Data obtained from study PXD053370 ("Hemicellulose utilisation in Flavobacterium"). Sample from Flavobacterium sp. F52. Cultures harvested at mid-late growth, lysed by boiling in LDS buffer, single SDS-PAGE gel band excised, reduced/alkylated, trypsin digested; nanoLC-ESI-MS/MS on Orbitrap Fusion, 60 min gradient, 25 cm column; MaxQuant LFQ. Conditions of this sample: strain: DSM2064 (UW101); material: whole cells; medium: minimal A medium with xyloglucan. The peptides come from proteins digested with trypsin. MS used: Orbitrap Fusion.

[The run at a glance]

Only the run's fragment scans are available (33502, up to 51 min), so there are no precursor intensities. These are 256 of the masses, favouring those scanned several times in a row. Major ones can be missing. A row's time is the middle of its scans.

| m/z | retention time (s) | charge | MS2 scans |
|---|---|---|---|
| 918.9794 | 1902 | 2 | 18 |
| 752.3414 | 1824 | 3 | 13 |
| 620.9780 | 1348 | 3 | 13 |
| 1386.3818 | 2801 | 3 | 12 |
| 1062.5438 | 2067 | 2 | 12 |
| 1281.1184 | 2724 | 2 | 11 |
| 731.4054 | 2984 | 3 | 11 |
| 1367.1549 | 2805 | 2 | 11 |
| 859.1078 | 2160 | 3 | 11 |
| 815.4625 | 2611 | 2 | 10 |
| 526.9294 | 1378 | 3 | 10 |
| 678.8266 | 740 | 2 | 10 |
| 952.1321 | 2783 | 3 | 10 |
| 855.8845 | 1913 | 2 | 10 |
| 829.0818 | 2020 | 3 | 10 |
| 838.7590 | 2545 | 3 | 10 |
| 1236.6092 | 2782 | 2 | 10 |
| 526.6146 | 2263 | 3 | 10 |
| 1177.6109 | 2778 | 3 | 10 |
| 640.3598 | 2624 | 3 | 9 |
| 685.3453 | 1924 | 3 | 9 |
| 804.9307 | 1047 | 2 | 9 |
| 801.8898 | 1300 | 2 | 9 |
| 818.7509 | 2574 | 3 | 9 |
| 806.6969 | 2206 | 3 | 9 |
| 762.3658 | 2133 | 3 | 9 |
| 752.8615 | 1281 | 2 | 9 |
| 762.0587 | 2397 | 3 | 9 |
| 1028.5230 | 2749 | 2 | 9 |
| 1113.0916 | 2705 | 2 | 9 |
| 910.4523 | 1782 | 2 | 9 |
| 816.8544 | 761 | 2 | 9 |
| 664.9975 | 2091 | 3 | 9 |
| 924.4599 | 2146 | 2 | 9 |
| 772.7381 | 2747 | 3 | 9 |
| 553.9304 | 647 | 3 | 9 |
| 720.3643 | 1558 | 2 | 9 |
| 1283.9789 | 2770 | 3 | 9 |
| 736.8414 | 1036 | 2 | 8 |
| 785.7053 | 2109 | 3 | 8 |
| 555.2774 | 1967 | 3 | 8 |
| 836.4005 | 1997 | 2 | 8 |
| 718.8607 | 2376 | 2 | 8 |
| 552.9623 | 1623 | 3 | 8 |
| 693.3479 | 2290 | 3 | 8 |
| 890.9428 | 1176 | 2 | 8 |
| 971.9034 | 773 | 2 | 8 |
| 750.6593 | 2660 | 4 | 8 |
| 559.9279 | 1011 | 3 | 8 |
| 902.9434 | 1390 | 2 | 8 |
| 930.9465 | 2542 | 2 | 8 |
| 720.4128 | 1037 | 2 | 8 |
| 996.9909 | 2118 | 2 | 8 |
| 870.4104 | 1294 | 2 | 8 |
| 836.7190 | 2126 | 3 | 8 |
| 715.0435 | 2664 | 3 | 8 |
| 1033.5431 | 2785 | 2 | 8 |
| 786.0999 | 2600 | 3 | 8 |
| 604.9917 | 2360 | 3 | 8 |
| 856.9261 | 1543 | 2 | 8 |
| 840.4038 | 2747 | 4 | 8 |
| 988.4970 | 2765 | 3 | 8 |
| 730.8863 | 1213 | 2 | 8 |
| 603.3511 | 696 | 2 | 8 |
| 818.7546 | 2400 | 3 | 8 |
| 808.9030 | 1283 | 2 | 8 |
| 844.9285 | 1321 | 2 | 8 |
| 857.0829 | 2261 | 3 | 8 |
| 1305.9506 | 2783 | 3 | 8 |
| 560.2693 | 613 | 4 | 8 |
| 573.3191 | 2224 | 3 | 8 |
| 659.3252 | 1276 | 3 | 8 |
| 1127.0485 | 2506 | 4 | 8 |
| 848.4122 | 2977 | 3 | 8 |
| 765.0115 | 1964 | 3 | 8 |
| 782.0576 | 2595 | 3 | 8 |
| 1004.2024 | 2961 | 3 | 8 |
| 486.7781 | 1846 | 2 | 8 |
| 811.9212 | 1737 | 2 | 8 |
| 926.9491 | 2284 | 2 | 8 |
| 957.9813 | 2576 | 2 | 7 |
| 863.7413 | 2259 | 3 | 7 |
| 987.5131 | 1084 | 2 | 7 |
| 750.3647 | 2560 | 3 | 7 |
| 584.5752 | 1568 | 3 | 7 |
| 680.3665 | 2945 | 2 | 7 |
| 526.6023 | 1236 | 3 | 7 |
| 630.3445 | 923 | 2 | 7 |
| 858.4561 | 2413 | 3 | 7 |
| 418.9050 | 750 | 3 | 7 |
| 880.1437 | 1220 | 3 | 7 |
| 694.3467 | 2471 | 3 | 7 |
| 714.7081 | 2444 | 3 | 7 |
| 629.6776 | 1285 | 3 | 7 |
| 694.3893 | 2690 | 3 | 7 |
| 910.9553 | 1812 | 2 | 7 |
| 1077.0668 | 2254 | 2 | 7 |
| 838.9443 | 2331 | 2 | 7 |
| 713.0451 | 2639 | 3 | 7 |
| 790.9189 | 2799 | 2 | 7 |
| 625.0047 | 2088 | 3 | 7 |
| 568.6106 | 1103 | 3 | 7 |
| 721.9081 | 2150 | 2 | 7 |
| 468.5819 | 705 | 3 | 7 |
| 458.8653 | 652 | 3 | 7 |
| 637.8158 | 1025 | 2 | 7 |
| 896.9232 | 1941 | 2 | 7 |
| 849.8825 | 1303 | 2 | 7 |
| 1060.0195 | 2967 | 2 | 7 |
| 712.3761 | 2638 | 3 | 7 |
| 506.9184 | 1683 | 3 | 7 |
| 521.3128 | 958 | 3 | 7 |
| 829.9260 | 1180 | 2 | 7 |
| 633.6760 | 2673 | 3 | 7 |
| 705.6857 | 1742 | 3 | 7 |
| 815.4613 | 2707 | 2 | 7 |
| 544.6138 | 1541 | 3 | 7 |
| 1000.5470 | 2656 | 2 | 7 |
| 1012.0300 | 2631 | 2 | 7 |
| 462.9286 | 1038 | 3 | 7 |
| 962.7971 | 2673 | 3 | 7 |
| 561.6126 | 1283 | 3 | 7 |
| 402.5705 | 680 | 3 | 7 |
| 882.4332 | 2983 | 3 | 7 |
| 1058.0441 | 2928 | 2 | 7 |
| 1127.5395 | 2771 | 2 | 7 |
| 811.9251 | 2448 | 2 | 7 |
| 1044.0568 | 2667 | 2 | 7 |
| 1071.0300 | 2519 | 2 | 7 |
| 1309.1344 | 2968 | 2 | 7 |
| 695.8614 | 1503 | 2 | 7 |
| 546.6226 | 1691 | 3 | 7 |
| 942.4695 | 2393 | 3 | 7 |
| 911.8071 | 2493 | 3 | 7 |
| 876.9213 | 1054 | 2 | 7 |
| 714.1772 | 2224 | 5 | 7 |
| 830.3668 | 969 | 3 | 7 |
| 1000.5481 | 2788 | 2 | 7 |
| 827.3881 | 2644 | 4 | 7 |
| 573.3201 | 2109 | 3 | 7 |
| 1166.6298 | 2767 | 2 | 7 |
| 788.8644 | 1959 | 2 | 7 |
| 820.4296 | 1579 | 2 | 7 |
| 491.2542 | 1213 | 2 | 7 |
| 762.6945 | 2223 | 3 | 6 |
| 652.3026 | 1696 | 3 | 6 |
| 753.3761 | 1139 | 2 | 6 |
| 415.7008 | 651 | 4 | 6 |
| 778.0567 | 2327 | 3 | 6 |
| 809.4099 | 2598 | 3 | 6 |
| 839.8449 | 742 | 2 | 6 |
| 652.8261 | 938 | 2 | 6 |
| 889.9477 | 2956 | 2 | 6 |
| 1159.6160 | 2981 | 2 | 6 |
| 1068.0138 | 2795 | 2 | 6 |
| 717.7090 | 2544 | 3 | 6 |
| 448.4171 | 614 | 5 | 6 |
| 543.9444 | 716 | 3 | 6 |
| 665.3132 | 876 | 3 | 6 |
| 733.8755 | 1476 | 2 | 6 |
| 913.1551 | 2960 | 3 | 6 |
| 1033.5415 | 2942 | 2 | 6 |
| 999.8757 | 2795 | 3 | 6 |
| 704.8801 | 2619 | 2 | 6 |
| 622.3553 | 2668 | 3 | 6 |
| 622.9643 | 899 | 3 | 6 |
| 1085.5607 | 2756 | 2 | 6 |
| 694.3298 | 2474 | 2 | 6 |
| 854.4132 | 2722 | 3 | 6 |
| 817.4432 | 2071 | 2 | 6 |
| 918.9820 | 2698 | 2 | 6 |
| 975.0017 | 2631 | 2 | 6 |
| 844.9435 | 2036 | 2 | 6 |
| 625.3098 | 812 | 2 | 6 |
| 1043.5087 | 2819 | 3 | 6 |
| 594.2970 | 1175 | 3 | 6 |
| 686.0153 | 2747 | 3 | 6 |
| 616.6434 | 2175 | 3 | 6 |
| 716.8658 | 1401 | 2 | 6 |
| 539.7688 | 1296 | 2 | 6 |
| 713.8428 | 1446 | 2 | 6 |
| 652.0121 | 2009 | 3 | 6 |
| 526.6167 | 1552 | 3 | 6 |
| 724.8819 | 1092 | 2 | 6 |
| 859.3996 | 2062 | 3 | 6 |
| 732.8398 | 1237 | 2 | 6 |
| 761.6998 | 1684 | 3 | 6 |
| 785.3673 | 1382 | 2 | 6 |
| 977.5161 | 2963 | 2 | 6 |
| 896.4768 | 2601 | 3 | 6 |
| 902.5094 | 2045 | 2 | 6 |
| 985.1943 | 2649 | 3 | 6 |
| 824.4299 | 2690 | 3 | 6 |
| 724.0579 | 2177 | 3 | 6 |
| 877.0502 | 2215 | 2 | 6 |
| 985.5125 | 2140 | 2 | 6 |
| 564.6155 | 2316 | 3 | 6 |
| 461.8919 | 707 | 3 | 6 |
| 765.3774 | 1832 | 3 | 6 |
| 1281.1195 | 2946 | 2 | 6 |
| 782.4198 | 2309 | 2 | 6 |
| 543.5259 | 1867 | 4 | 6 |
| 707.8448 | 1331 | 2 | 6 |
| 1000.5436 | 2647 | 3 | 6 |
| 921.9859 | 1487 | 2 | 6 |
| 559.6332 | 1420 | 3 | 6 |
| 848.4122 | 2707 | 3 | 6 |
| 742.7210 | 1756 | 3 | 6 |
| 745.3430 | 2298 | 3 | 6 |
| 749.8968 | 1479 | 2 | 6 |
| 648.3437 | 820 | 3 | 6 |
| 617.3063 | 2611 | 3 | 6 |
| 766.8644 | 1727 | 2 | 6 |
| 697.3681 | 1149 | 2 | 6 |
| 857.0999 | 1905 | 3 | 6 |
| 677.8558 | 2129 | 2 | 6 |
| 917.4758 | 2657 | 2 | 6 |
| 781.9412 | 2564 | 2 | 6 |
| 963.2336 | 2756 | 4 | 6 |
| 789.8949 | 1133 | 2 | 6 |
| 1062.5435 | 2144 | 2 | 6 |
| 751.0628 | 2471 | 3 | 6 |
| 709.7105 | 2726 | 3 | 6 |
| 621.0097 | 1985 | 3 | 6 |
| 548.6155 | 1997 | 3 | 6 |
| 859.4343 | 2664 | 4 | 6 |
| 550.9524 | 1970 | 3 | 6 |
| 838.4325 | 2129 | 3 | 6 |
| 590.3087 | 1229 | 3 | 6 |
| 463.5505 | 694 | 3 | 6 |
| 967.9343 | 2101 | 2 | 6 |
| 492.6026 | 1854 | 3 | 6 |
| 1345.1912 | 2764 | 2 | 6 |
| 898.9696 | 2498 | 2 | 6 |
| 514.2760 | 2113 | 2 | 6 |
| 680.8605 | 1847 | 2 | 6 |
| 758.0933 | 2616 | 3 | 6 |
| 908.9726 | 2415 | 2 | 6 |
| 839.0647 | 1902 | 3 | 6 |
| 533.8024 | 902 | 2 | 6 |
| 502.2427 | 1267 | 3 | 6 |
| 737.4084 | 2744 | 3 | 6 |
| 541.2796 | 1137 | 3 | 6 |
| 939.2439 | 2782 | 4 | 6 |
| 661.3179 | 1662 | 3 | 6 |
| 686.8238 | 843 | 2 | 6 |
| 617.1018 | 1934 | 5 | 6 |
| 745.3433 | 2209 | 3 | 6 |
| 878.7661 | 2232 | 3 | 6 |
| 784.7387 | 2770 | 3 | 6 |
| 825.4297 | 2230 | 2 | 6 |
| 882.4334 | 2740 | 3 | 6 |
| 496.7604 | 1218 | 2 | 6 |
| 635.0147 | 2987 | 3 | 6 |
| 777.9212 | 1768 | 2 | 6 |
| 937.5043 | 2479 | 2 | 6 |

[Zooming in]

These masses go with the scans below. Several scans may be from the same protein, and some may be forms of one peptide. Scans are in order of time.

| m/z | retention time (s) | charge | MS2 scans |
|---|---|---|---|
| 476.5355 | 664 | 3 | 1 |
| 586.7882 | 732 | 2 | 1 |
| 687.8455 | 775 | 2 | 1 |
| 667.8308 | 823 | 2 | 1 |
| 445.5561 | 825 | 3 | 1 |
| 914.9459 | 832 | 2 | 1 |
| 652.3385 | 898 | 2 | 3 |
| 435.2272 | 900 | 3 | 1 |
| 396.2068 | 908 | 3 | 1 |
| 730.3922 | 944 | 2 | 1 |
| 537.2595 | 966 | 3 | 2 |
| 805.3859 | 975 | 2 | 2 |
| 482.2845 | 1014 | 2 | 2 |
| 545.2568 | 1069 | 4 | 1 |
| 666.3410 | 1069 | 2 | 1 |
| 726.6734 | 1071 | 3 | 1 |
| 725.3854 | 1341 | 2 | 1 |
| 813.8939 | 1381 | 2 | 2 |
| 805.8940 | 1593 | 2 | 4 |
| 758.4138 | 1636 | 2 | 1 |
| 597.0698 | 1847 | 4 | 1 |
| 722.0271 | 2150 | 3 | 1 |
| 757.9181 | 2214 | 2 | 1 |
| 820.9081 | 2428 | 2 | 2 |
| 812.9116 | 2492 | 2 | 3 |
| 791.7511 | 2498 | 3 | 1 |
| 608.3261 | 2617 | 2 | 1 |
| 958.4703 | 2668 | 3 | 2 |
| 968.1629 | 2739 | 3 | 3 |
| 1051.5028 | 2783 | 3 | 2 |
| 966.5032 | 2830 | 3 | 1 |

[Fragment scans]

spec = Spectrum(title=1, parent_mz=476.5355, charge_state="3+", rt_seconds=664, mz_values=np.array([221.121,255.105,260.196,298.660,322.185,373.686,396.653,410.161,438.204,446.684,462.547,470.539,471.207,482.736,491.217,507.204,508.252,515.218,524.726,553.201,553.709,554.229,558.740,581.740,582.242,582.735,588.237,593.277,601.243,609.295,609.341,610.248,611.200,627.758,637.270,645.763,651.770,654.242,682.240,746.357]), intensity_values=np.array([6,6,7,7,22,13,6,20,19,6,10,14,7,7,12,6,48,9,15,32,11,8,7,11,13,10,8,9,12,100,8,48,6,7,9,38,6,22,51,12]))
Candidate: HAGN[Deamidated]GDEHTGEFR, 85%
Ion assignments:
322.19  y2
373.69  y6^2
410.16  b8^2
438.20  y7^2
470.54  precursor-18^3
491.22  y4-17
508.25  y4
515.22  y9-18^2
553.20  b6
553.71  b11^2
581.74  y10^2
582.24  y10^2 13C
601.24  y11-18^2
609.30  y5
610.25  y11^2
645.76  y12^2
654.24  a7
682.24  b7
746.36  y6

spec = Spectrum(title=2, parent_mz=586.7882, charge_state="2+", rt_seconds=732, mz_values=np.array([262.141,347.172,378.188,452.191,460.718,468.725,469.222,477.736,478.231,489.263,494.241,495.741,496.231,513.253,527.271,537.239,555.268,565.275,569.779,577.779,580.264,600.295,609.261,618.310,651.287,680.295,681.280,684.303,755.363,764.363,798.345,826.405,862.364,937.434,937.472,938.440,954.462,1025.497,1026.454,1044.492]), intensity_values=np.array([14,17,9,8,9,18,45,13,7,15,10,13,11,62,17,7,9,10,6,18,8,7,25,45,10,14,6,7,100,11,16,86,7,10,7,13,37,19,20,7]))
Candidate: FAQAHENLDK, 99%
Ion assignments:
262.14  y2
347.17  b3
378.19  y6^2
452.19  internal-AHEN
468.73  y8-18^2
469.22  y8-17^2
477.74  y8^2
489.26  y4
513.25  y9^2
527.27  a5
555.27  b5
577.78  precursor-18^2
600.30  y5-18
618.31  y5
684.30  b6
755.36  y6
798.35  b7
826.41  y7
937.43  y8-17
954.46  y8
1025.50  y9
1026.45  b9

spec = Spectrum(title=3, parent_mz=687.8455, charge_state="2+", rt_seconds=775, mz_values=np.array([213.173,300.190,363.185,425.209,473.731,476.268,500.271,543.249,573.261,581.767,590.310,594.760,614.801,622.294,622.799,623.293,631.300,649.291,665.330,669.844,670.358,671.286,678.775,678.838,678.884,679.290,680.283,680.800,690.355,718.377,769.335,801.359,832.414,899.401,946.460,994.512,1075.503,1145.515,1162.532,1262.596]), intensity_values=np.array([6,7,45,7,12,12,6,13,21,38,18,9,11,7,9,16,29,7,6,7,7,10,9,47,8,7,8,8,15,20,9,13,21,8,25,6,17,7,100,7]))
Candidate: IVSENNQNISEK, 99%
Ion assignments:
300.19  b3
363.19  y3
473.73  y8^2
476.27  y4
573.26  y10-17^2
581.77  y10^2
590.31  y5
622.29  y11-18^2
622.80  y11-18^2 13C
631.30  y11^2
678.84  precursor-18^2
718.38  y6
832.41  y7
946.46  y8
1075.50  y9
1145.52  y10-17
1162.53  y10

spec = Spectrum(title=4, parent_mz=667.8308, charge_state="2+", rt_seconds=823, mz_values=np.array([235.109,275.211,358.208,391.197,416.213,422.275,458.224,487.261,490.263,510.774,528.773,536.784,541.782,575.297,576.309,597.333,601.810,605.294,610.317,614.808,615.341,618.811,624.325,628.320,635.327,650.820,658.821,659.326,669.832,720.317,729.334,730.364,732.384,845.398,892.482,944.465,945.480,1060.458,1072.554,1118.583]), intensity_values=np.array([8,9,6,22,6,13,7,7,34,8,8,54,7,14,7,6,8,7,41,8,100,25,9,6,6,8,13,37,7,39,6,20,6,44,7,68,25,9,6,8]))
Candidate: DFKVDDPNEKK, 99%
Ion assignments:
235.11  a2
275.21  y2
391.20  b3
458.22  internal-KVDD
490.26  b4
536.78  y9^2
597.33  y5-18
601.81  y10-17^2
605.29  b5
610.32  y10^2
615.34  y5
658.82  precursor-18^2
659.33  precursor-17^2
720.32  b6
730.36  y6
845.40  y7
944.47  y8
1060.46  b9
1072.55  y9

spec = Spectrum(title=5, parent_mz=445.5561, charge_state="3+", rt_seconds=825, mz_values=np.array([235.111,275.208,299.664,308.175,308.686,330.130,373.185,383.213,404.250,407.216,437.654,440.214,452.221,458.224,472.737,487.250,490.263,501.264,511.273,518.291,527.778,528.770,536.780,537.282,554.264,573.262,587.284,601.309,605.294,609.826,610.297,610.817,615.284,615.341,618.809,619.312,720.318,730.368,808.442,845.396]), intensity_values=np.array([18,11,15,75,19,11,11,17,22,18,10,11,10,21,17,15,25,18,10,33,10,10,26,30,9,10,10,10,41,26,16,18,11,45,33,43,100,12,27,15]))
The same neutral mass as scan 4, at another charge and at about the same time. Shared peaks include that scan's b4, b5, b6, y2, y5, y6, y7 and y9^2.
Candidate: DFKVDDPNEKK, 99%
Ion assignments:
235.11  a2
275.21  y2
299.66  y5-17^2
308.18  y5^2
330.13  internal-VDD
373.19  b3-18
404.25  y3
407.22  y10^3
458.22  internal-KVDD
472.74  y8^2
490.26  b4
501.26  y4-17
518.29  y4
527.78  y9-18^2
536.78  y9^2
537.28  y9^2 13C
587.28  b5-18
601.31  y10-18^2
605.29  b5
615.34  y5
720.32  b6
730.37  y6
845.40  y7

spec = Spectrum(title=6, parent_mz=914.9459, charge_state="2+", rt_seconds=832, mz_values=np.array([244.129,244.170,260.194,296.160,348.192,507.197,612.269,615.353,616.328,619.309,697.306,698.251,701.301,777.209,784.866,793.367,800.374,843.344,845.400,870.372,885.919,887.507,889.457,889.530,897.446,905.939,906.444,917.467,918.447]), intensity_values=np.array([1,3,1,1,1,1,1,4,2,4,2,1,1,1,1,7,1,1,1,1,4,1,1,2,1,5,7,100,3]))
Candidate: EAEKENHLMKPYDPK, 60%
Ion assignments:
244.17  y2
619.31  y5
701.30  b6
784.87  b13-17^2
793.37  b13^2
905.94  precursor-18^2
906.44  precursor-17^2

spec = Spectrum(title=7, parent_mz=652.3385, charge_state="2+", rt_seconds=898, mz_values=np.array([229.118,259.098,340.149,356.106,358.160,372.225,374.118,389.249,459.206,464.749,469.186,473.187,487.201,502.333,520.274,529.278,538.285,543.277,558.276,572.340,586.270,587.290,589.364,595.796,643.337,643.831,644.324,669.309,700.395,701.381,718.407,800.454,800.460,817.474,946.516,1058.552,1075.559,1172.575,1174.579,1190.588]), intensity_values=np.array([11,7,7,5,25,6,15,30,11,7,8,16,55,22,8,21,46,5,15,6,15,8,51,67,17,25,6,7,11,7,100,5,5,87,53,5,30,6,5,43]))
Candidate: IDEEVESINKK, 99%
Ion assignments:
229.12  b2
340.15  b3-18
356.11  internal-DEE-18
358.16  b3
372.23  y3-17
374.12  internal-DEE
389.25  y3
459.21  a4
469.19  b4-18
473.19  internal-DEEV
487.20  b4
502.33  y4
529.28  y9-18^2
538.29  y9^2
558.28  a5
572.34  y5-17
586.27  b5
589.36  y5
595.80  y10^2
643.34  precursor-18^2
643.83  precursor-17^2
700.40  y6-18
701.38  y6-17
718.41  y6
800.45  y7-17
817.47  y7
946.52  y8
1075.56  y9
1172.58  y10-18
1190.59  y10

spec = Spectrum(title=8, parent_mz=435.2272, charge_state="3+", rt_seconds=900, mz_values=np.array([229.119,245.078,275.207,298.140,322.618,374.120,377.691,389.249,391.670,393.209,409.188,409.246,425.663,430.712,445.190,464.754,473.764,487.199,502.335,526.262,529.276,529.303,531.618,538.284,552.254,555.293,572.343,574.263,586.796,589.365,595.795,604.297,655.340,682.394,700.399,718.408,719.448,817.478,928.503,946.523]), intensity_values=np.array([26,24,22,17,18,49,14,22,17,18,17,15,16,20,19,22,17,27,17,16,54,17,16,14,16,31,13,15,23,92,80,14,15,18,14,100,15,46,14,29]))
The same neutral mass as scan 7, in a different charge state and at about the same time. The peaks in common include that scan's y3, y4, y5, y6, y7, y8, y9^2 and y10^2.
Candidate: IDEEVESINKK, 99%
Ion assignments:
229.12  b2
245.08  internal-DE
275.21  y2
374.12  internal-DEE
389.25  y3
409.25  y7^2
445.19  internal-EVES
464.75  y8-18^2
473.76  y8^2
487.20  b4
502.34  y4
529.28  y9-18^2
538.28  y9^2
572.34  y5-17
586.80  y10-18^2
589.37  y5
595.80  y10^2
700.40  y6-18
718.41  y6
817.48  y7
928.50  y8-18
946.52  y8

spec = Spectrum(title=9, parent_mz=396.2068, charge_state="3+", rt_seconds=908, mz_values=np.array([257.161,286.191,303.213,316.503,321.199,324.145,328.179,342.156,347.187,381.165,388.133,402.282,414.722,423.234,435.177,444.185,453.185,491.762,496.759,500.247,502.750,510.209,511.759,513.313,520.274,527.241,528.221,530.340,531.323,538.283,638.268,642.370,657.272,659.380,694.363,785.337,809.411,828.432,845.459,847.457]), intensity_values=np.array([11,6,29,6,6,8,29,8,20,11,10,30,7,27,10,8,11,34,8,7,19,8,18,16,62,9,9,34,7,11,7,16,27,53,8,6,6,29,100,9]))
Candidate: FGHWEQVKR, 99%
Ion assignments:
257.16  y4-17^2
286.19  y2-17
303.21  y2
324.15  b3-18
328.18  y7^3
342.16  b3
347.19  y8^3
381.17  internal-GHW
402.28  y3
414.72  y6-17^2
423.23  y6^2
435.18  internal-HWE-18
444.19  internal-WEQ
453.19  internal-HWE
491.76  y7^2
510.21  internal-GHWE
511.76  y8-17^2
513.31  y4-17
520.27  y8^2
530.34  y4
657.27  b5
659.38  y5
785.34  b6
828.43  y6-17
845.46  y6

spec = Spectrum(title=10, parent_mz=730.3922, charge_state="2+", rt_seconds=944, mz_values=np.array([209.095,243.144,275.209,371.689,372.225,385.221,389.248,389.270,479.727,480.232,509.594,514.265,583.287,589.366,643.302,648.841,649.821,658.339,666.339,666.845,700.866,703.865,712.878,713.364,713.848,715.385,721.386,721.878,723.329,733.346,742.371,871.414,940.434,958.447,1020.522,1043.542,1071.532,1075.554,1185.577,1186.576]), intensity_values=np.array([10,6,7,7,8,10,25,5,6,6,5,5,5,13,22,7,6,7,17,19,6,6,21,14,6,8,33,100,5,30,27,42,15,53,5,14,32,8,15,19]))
Compared with scan 7, this peptide measures about 156.11 Da heavier. Shared peaks include scan 7's y3, y5 and y9. Shifted by that mass: that scan's b2 to 385.22 (b3 here), b3 to 514.27 (b4 here), b4 to 643.30 (b5 here), b5 to 742.37 (b6 here).
Candidate: RIDEEVESINKK, 99%
Ion assignments:
243.14  internal-NK
275.21  y2
371.69  b6^2
372.23  y3-17
385.22  b3
389.25  y3
479.73  b8^2
480.23  b8^2 13C
514.27  b4
589.37  y5
643.30  b5
721.39  precursor-18^2
721.88  precursor-17^2
742.37  b6
871.41  b7
940.43  b8-18
958.45  b8
1043.54  a9
1071.53  b9
1075.55  y9
1185.58  b10
1186.58  b10 13C

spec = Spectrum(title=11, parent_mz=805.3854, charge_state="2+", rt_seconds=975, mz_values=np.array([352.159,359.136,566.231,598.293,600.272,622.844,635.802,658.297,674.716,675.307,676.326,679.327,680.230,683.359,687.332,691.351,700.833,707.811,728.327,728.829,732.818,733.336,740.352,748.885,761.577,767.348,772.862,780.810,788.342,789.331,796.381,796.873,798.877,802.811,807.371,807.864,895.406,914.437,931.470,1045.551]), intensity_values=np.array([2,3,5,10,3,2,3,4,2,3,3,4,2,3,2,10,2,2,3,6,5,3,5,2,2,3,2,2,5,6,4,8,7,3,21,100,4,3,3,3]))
Candidate: NDQAHISFVHEANK, 90%
Ion assignments:
566.23  b5
598.29  y5
675.31  b12^2
679.33  b6
796.38  precursor-18^2
796.87  precursor-17^2
895.41  b8-18
914.44  y8-17
931.47  y8

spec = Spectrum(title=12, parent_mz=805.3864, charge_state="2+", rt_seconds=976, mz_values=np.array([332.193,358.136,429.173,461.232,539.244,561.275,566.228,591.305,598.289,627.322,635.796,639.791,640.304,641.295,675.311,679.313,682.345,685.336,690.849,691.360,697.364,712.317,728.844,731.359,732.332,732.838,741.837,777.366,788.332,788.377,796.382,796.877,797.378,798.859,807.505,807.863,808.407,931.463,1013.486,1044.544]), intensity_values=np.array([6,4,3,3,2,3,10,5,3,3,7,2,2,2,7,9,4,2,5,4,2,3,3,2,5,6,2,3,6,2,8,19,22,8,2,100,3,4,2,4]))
The same precursor as scan 11 and at about the same time. Shared peaks include that scan's b5, b6, b12^2, y5 and y8.
Candidate: NDQAHISFVHEANK, 99%
Ion assignments:
332.19  y3
358.14  b3
429.17  b4
461.23  y4
566.23  b5
591.31  y10^2
598.29  y5
639.79  b11^2
675.31  b12^2
679.31  b6
682.35  y12-17^2
690.85  y12^2
697.36  y6
732.33  b13^2
732.84  b13^2 13C
796.38  precursor-18^2
796.88  precursor-17^2
797.38  precursor-17^2 13C
931.46  y8
1044.54  y9

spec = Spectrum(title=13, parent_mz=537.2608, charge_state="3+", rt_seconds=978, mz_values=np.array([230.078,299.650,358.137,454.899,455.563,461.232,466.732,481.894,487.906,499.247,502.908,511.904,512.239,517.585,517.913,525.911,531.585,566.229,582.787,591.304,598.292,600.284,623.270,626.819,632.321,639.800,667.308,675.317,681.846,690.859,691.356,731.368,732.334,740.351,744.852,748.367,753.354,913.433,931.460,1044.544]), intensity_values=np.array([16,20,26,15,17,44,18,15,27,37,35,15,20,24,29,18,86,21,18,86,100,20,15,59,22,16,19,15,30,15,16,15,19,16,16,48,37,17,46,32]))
The same neutral mass as scan 12, in a different charge state and at about the same time. The peaks in common include scan 12's b12^2, b13^2, y4, y5, y8, y9, y10^2 and y12^2.
Candidate: NDQAHISFVHEANK, 99%
Ion assignments:
230.08  b2
299.65  y5^2
358.14  b3
461.23  y4
499.25  y13^3
531.59  precursor-17^3
566.23  b5
582.79  y10-17^2
591.30  y10^2
598.29  y5
626.82  y11^2
639.80  b11^2
675.32  b12^2
681.85  y12-18^2
690.86  y12^2
691.36  y12^2 13C
732.33  b13^2
748.37  y13^2
931.46  y8
1044.54  y9

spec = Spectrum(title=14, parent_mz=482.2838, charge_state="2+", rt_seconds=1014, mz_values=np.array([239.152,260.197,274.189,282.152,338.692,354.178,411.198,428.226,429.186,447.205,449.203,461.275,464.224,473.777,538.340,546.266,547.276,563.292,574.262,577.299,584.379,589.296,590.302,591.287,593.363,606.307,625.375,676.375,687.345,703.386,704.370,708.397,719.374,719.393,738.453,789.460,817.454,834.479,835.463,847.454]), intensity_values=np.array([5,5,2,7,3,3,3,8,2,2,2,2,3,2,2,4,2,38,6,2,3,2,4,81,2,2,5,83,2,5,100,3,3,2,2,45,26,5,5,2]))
Candidate: VRDGYLLK, 99%
Ion assignments:
239.15  b2-17
260.20  y2
354.18  b3-17
411.20  b4-17
428.23  b4
449.20  internal-DGYL
473.78  precursor-17^2
563.29  a5
574.26  b5-17
591.29  b5
593.36  y5
676.38  a6
687.35  b6-17
704.37  b6
708.40  y6
789.46  a7
817.45  b7
847.45  y7-17

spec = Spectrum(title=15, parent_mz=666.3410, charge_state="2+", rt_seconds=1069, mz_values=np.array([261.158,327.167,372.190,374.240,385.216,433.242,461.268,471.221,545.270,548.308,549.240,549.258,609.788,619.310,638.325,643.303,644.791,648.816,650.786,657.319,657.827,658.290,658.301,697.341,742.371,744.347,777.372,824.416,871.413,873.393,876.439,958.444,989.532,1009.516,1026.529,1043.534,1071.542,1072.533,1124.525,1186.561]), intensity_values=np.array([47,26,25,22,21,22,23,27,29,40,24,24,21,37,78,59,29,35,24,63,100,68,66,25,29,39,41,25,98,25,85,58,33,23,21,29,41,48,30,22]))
Relative to scan 10, this peptide measures about 128.10 Da lighter. The peaks in common include that scan's b3, b5, b6, b7, b8 and b9. Shifted by that mass: scan 10's y5 to 461.27 (y4 here).
Candidate: RIDEEVESINK, 99%
Ion assignments:
261.16  y2
374.24  y3
385.22  b3
461.27  y4
471.22  b8-17^2
643.30  b5
657.83  precursor-17^2
742.37  b6
871.41  b7
958.44  b8
1043.53  a9
1071.54  b9

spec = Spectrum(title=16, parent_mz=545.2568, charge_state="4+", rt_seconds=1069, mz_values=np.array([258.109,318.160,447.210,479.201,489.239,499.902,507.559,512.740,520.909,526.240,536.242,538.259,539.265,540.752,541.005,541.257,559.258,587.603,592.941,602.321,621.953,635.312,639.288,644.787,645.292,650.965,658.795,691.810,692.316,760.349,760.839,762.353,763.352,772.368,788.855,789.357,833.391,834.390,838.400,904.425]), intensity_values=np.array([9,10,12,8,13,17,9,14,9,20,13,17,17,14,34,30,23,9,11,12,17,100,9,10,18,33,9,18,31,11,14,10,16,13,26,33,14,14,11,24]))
Candidate: QVSSTVGHDLMHNHPYAER, 99%
Ion assignments:
318.16  y5^2
447.21  b9-18^2
526.24  y13^3
538.26  y4
540.75  precursor-18^4
541.01  precursor-17^4
541.26  precursor-17^4 13C
559.26  y14^3
592.94  y15^3
602.32  b6
621.95  y16^3
635.31  y5
650.97  y17^3
691.81  y11^2
760.35  y12^2
763.35  b14-18^2
772.37  y6
788.86  y13^2
789.36  y13^2 13C
838.40  y14^2

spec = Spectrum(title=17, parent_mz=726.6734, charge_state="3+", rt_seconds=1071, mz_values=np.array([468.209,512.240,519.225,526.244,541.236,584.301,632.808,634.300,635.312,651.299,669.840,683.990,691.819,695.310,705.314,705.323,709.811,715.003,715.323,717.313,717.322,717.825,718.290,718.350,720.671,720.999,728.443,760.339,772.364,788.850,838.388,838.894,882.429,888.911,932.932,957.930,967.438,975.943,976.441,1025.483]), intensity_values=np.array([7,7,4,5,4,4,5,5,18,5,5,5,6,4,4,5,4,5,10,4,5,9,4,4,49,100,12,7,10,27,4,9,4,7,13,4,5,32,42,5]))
Same neutral mass as scan 16, at another charge and at about the same time. The peaks in common include scan 16's y5, y6, y11^2, y12^2, y13^2 and y14^2.
Candidate: QVSSTVGHDLMHNHPYAER, 99%
Ion assignments:
512.24  y8^2
584.30  b6-18
634.30  y10^2
635.31  y5
683.99  y18^3
691.82  y11^2
695.31  b13-17^2
720.67  precursor-18^3
721.00  precursor-17^3
760.34  y12^2
772.36  y6
788.85  y13^2
838.39  y14^2
888.91  y15^2
967.44  y17-17^2
975.94  y17^2
976.44  y17^2 13C
1025.48  y18^2

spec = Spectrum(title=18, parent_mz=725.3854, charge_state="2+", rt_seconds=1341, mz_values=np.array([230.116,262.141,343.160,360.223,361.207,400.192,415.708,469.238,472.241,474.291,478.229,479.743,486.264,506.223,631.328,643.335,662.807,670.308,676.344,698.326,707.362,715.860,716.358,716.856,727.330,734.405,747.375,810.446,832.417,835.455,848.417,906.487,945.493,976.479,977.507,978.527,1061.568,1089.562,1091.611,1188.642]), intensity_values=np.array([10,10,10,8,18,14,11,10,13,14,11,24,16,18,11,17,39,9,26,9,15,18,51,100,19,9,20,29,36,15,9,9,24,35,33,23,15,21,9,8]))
Candidate: RNELYATQIVDK, 99%
Ion assignments:
262.14  y2
361.21  y3
400.19  b3
415.71  b7-18^2
474.29  y4
479.74  b8-18^2
643.34  b11-18^2
676.34  b5
747.38  b6
848.42  b7
976.48  b8
1061.57  a9
1089.56  b9
1188.64  b10

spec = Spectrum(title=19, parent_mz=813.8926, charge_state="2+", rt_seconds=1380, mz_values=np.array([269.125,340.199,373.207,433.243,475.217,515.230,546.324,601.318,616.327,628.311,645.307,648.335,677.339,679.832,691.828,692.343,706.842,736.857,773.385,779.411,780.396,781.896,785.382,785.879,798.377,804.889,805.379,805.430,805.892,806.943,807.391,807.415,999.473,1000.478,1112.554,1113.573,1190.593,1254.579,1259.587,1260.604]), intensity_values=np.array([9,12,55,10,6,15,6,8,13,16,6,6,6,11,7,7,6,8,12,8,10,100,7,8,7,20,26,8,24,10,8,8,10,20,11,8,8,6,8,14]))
Candidate: GPNVM[Oxidation]LGYYKDPEK, 99%
Ion assignments:
269.13  b3
373.21  y3
515.23  b5
616.33  y5
628.31  b6
679.83  y11^2
736.86  y12^2
781.90  precursor-64^2
785.38  y13^2
785.88  y13^2 13C
804.89  precursor-18^2
805.38  precursor-17^2
999.47  y8
1112.55  y9
1254.58  b11
1259.59  y10

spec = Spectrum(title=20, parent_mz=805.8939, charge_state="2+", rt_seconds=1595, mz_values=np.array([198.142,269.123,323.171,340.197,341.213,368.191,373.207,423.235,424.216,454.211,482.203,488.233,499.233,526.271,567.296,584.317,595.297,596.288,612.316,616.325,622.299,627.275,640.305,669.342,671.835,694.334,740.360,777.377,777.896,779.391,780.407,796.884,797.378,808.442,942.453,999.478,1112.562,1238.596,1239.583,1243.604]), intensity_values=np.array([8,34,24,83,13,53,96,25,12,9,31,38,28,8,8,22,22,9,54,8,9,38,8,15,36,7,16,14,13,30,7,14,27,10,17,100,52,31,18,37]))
Compared with scan 19, this peptide measures about 16.00 Da lighter. Recurring here: that scan's b3, y3, y5, y8 and y9. Moved by the same mass, divided by the ion's charge: scan 19's b5 to 499.23, b6 to 612.32, b11 to 1238.60, y10 to 1243.60, y11^2 to 671.84.
Candidate: GPNVMLGYYKDPEK, 99%
Ion assignments:
269.12  b3
340.20  a4
368.19  b4
373.21  y3
482.20  b5-17
488.23  y4
499.23  b5
584.32  a6
595.30  b6-17
612.32  b6
616.33  y5
622.30  y10^2
669.34  b7
671.84  y11^2
777.38  y13^2
779.39  y6
796.88  precursor-18^2
797.38  precursor-17^2
942.45  y7
999.48  y8
1112.56  y9
1238.60  b11
1243.60  y10

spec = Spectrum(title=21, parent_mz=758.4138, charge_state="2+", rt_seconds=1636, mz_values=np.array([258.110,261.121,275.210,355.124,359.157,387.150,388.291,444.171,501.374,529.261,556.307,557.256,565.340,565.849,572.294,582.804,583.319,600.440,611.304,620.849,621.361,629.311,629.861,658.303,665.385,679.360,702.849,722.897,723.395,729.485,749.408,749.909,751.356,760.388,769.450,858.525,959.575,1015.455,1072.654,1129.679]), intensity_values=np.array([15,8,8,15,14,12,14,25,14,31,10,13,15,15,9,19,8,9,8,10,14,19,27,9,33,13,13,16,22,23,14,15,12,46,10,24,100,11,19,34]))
Candidate: ADAEGITEEVIIKK, 99%
Ion assignments:
258.11  b3
275.21  y2
359.16  a4
387.15  b4
388.29  y3
444.17  b5
501.37  y4
529.26  a6
557.26  b6
565.34  y10^2
600.44  y5
629.86  y11^2
658.30  b7
665.39  y12^2
722.90  y13^2
723.40  y13^2 13C
729.49  y6
749.41  precursor-18^2
749.91  precursor-17^2
858.53  y7
959.58  y8
1015.46  b10
1072.65  y9
1129.68  y10

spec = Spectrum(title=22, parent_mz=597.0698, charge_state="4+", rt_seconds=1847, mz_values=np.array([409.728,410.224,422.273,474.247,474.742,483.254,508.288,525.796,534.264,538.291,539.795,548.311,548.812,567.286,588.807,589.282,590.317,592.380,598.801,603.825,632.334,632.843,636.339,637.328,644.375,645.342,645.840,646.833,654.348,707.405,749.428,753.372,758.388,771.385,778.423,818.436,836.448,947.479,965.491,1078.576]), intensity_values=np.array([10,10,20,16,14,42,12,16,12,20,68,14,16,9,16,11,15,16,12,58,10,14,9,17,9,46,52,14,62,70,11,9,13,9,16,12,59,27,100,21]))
Candidate: IKEHLQSELQTIEEN[Deamidated]GIFKK, 99%
Ion assignments:
409.73  b7-18^2
410.22  b7-17^2
422.27  y3
474.25  b8-18^2
474.74  b8-17^2
483.25  b8^2
508.29  b4
539.80  b9^2
590.32  y10^2
592.38  y5
603.83  b10^2
645.34  b11-18^2
645.84  b11-17^2
654.35  b11^2
707.41  y6
749.43  b6
818.44  b7-18
836.45  b7
947.48  b8-18
965.49  b8
1078.58  b9

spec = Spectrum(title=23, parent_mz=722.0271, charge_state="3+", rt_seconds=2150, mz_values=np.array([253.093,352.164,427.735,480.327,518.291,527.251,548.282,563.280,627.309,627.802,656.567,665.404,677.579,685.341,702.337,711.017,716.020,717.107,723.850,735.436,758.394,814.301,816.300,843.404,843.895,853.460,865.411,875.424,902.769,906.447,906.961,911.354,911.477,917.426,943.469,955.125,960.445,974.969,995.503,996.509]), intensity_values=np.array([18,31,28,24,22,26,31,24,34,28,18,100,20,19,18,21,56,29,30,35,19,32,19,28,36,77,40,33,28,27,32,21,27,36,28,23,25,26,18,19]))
Candidate: RPLIANMDEEEMKEFIAK, 90%
Ion assignments:
480.33  b4
627.31  y10^2
665.40  b6
716.02  precursor-18^3
735.44  y6
843.90  b14^2
911.48  b8
917.43  b15^2
995.50  y17-18^2

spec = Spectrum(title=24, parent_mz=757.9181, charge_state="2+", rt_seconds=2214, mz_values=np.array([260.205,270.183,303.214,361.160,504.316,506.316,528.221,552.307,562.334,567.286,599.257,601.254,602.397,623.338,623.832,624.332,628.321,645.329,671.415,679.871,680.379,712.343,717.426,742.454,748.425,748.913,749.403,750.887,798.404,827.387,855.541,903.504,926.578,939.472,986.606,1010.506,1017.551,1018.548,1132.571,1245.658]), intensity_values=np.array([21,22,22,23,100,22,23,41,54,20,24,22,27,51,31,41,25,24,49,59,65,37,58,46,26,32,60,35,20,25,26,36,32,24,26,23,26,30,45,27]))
Candidate: GVILDNWDLSVKR, 99%
Ion assignments:
270.18  b3
303.21  y2
602.40  y5
623.34  y10^2
679.87  y11^2
717.43  y6
748.91  precursor-18^2
749.40  precursor-17^2
798.40  b7
903.50  y7
1017.55  y8
1018.55  y8 13C
1132.57  y9
1245.66  y10

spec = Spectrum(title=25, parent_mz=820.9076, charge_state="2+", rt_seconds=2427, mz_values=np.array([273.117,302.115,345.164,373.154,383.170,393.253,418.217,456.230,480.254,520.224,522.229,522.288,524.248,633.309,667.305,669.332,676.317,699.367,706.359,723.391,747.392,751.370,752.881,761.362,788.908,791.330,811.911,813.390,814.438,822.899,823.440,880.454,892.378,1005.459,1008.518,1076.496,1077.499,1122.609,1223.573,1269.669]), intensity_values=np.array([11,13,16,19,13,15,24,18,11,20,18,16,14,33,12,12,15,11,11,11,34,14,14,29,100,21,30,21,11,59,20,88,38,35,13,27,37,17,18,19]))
Candidate: M[Oxidation]PGAFIQPNFEFVK, 99%
Ion assignments:
302.12  b3
373.15  b4
393.25  y3
520.22  b5
522.29  y4
633.31  b6
747.39  y13^2
761.36  b7
788.91  precursor-64^2
811.91  precursor-18^2
880.45  y7
1008.52  y8

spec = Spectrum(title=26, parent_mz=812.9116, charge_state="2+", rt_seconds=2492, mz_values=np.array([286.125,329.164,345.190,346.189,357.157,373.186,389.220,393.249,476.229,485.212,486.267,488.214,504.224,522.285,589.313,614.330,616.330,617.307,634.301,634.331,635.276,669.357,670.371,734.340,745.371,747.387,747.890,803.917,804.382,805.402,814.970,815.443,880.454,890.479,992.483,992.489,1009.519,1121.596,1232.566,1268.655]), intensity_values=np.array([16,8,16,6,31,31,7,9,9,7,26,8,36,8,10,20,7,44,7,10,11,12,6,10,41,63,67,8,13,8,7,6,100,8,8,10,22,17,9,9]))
Against scan 25, this peptide measures about 15.99 Da lighter. The peaks in common include scan 25's y3, y4, y7 and y13^2. Moved by the same mass: scan 25's b3 to 286.13, b4 to 357.16, b5 to 504.22, b6 to 617.31, b7 to 745.37.
Candidate: MPGAFIQPNFEFVK, 99%
Ion assignments:
286.13  b3
329.16  a4
357.16  b4
373.19  internal-PGAF
393.25  y3
476.23  a5
486.27  internal-FIQP
488.21  internal-PNFE
504.22  b5
522.29  y4
589.31  a6
614.33  internal-PGAFIQ
617.31  b6
635.28  internal-PNFEF
669.36  y5
745.37  b7
747.39  y13^2
747.89  y13^2 13C
803.92  precursor-18^2
804.38  precursor-17^2
880.45  y7
1121.60  y9
1232.57  b11
1268.66  y10

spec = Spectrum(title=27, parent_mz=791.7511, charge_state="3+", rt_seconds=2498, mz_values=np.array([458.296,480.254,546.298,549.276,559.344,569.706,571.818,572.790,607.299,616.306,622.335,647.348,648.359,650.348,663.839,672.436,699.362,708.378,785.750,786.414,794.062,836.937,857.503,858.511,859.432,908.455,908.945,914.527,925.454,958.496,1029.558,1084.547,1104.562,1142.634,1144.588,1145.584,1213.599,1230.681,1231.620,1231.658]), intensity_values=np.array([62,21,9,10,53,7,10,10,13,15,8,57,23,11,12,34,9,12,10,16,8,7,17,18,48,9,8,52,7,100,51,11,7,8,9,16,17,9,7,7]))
Candidate: RFELTPDVWSIDGGQLTPTLK, 99%
Ion assignments:
458.30  y4
546.30  b4
559.34  y5
571.82  y11^2
572.79  b9^2
607.30  b10-18^2
616.31  b10^2
647.35  b5
663.84  b11-18^2
672.44  y6
699.36  y13-18^2
708.38  y13^2
785.75  precursor-18^3
857.50  y8
858.51  y8 13C
859.43  b7
914.53  y9
958.50  b8
1029.56  y10
1142.63  y11
1144.59  b9
1213.60  b10-18
1231.62  b10

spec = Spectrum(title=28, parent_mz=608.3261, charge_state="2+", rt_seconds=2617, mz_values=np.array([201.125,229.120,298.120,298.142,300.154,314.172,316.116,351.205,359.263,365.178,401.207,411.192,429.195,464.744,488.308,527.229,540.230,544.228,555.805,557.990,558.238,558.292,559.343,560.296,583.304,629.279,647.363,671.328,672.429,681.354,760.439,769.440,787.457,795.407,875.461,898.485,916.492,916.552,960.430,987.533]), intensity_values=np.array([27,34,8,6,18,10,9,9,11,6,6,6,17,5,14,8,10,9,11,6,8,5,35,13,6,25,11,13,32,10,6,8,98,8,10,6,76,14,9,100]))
Candidate: DLAEDLAEIVK, 99%
Ion assignments:
201.13  a2
229.12  b2
300.15  b3
314.17  internal-LAE
316.12  internal-AED
359.26  y3
411.19  b4-18
429.20  b4
488.31  y4
544.23  b5
559.34  y5
672.43  y6
769.44  y7-18
787.46  y7
898.49  y8-18
916.49  y8
987.53  y9

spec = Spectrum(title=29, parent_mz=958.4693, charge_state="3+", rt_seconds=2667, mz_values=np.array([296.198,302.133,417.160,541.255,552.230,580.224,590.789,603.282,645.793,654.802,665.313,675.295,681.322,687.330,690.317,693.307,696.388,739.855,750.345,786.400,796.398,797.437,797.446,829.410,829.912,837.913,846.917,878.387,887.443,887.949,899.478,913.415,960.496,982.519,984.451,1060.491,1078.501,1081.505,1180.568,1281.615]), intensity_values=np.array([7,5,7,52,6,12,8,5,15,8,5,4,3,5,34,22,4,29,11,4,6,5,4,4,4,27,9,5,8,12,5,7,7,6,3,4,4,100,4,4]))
Candidate: none found
Some peaks fit a peptide that may have been co-isolated: TAEDYLGQTVTEAVITVPAYFNDAQR, charge 3, m/z 958.14; its peaks: b3 302.13, b4 417.16, b5 580.22, y5 603.28, b6 693.31, b8 878.39, y7 913.42, y8 984.45, b10 1078.50, y9 1081.51, y10 1180.57, y11 1281.62

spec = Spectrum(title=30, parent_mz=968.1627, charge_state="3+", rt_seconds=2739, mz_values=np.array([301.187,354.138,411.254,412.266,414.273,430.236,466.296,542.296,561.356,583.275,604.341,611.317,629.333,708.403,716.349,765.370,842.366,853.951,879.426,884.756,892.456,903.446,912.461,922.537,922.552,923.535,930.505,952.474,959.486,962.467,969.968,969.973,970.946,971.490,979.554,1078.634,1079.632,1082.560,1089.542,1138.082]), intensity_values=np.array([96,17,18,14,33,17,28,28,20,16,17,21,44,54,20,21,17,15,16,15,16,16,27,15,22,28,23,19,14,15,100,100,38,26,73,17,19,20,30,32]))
Candidate: LSPLMSPWAVDAQGNEQVGTLFFLPGK, 90%
Ion assignments:
301.19  y3
411.25  b4
414.27  y4
542.30  b5
611.32  b6-18
629.33  b6
708.40  y6
912.46  b8
922.54  y8
979.55  y9
1078.63  y10
1079.63  y10 13C
1082.56  b10

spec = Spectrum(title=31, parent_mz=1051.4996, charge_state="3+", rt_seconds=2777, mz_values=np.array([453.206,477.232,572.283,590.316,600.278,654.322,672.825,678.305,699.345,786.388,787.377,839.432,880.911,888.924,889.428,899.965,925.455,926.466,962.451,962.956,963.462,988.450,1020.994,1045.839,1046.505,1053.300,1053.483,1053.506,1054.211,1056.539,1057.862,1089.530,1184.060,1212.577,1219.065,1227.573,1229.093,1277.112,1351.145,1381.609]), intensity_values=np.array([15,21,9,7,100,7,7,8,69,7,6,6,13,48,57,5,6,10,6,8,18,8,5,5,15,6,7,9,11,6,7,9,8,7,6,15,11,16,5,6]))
Candidate: [Gln->pyro-Glu]-QNLNFVSNSELFPTSFQQYSTFLSENK, 90%
Ion assignments:
453.21  b4
477.23  y4
572.28  a5
590.32  y5
600.28  b5
672.83  y11^2
699.35  b6
888.92  y15^2
889.43  y15^2 13C
925.46  y8
962.45  y16^2
962.96  y16^2 13C
963.46  y16^2 13C2
1184.06  y20^2
1219.07  y21-17^2
1227.57  y21^2
1277.11  y22^2

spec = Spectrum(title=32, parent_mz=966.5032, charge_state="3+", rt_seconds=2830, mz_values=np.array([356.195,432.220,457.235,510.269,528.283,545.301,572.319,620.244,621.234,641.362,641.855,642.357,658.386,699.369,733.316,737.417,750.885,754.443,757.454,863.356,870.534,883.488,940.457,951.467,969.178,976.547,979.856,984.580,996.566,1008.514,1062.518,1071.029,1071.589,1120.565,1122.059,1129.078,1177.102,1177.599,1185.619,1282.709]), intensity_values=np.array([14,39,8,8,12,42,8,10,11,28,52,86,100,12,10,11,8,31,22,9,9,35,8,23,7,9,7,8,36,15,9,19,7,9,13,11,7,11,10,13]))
Candidate: NQLTALLEIFDNQDPNSNLVLLEQR, 99%
Ion assignments:
356.20  b3
432.22  y3
457.24  b4
510.27  b5-18
528.28  b5
545.30  y4
641.36  b6
641.86  y11^2
658.39  y5
699.37  y12^2
737.42  b7-17
754.44  b7
757.45  y6
870.53  y7
883.49  b8
951.47  y16^2
984.58  y8
996.57  b9
1120.57  y19-17^2
1129.08  y19^2
1177.10  y20-17^2
1177.60  y20-17^2 13C
1185.62  y20^2
1282.71  y11

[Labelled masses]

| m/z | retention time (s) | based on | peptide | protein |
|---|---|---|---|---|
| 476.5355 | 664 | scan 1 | HAGN[Deamidated]GDEHTGEFR | - |
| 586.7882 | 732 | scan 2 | FAQAHENLDK | Diphosphomevalonate decarboxylase (A0ABY0L7J9) |
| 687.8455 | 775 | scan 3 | IVSENNQNISEK | - |
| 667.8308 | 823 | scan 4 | DFKVDDPNEKK | - |
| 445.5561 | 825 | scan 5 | DFKVDDPNEKK | - |
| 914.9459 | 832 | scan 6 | EAEKENHLMKPYDPK (uncertain) | - |
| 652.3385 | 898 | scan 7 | IDEEVESINKK | Long-chain-fatty-acid--CoA ligase FadD15 (A0AAC9D5S0) |
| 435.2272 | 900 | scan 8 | IDEEVESINKK | Long-chain-fatty-acid--CoA ligase FadD15 (A0AAC9D5S0) |
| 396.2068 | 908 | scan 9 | FGHWEQVKR | Long-chain-fatty-acid--CoA ligase FadD15 (A0AAC9D5S0) |
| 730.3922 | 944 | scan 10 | RIDEEVESINKK | Long-chain-fatty-acid--CoA ligase FadD15 (A0AAC9D5S0) |
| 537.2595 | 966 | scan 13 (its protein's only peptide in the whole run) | NDQAHISFVHEANK | 40-residue YVTN beta-propeller repeat protein (A0A444VU08) (rests on one peptide) |
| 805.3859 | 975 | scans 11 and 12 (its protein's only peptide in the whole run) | NDQAHISFVHEANK | 40-residue YVTN beta-propeller repeat protein (A0A444VU08) (rests on one peptide) |
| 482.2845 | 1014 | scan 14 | VRDGYLLK | - |
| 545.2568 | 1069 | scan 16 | QVSSTVGHDLMHNHPYAER | Diphosphomevalonate decarboxylase (A0ABY0L7J9) |
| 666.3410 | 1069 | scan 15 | RIDEEVESINK | Long-chain-fatty-acid--CoA ligase FadD15 (A0AAC9D5S0) |
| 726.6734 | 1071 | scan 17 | QVSSTVGHDLMHNHPYAER | Diphosphomevalonate decarboxylase (A0ABY0L7J9) |
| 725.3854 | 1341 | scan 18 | RNELYATQIVDK | - |
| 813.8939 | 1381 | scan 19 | GPNVM[Oxidation]LGYYKDPEK | Long-chain-fatty-acid--CoA ligase FadD15 (A0AAC9D5S0) |
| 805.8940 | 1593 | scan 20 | GPNVMLGYYKDPEK | Long-chain-fatty-acid--CoA ligase FadD15 (A0AAC9D5S0) |
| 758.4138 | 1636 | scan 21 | ADAEGITEEVIIKK | - |
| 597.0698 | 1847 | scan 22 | IKEHLQSELQTIEEN[Deamidated]GIFKK | - |
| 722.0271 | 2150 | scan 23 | RPLIANMDEEEMKEFIAK | - |
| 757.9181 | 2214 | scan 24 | GVILDNWDLSVKR | - |
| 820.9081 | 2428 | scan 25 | M[Oxidation]PGAFIQPNFEFVK | Long-chain-fatty-acid--CoA ligase FadD15 (A0AAC9D5S0) |
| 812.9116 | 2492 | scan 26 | MPGAFIQPNFEFVK | Long-chain-fatty-acid--CoA ligase FadD15 (A0AAC9D5S0) |
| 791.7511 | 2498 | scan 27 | RFELTPDVWSIDGGQLTPTLK | Long-chain-fatty-acid--CoA ligase FadD15 (A0AAC9D5S0) |
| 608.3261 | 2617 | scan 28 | DLAEDLAEIVK | - |
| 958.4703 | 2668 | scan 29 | unknown | - |
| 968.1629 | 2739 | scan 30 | LSPLMSPWAVDAQGNEQVGTLFFLPGK | - |
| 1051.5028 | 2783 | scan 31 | [Gln->pyro-Glu]-QNLNFVSNSELFPTSFQQYSTFLSENK | - |
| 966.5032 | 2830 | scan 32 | NQLTALLEIFDNQDPNSNLVLLEQR | - |

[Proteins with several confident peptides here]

- Scans 2, 16 and 17: 2 peptides of Diphosphomevalonate decarboxylase (SAMN02927916_0541, A0ABY0L7J9, Flavobacterium anhuiense). These scans cover residues 226-244 and 246-255 of its 368 residues.
- Scans 7, 8, 9, 10, 15, 19, 20, 25, 26 and 27: 7 peptides of Long-chain-fatty-acid--CoA ligase FadD15 (BB050_02863, A0AAC9D5S0, Flavobacterium anhuiense). These scans cover residues 410-423, 492-505 and 531-571 of its 592 residues.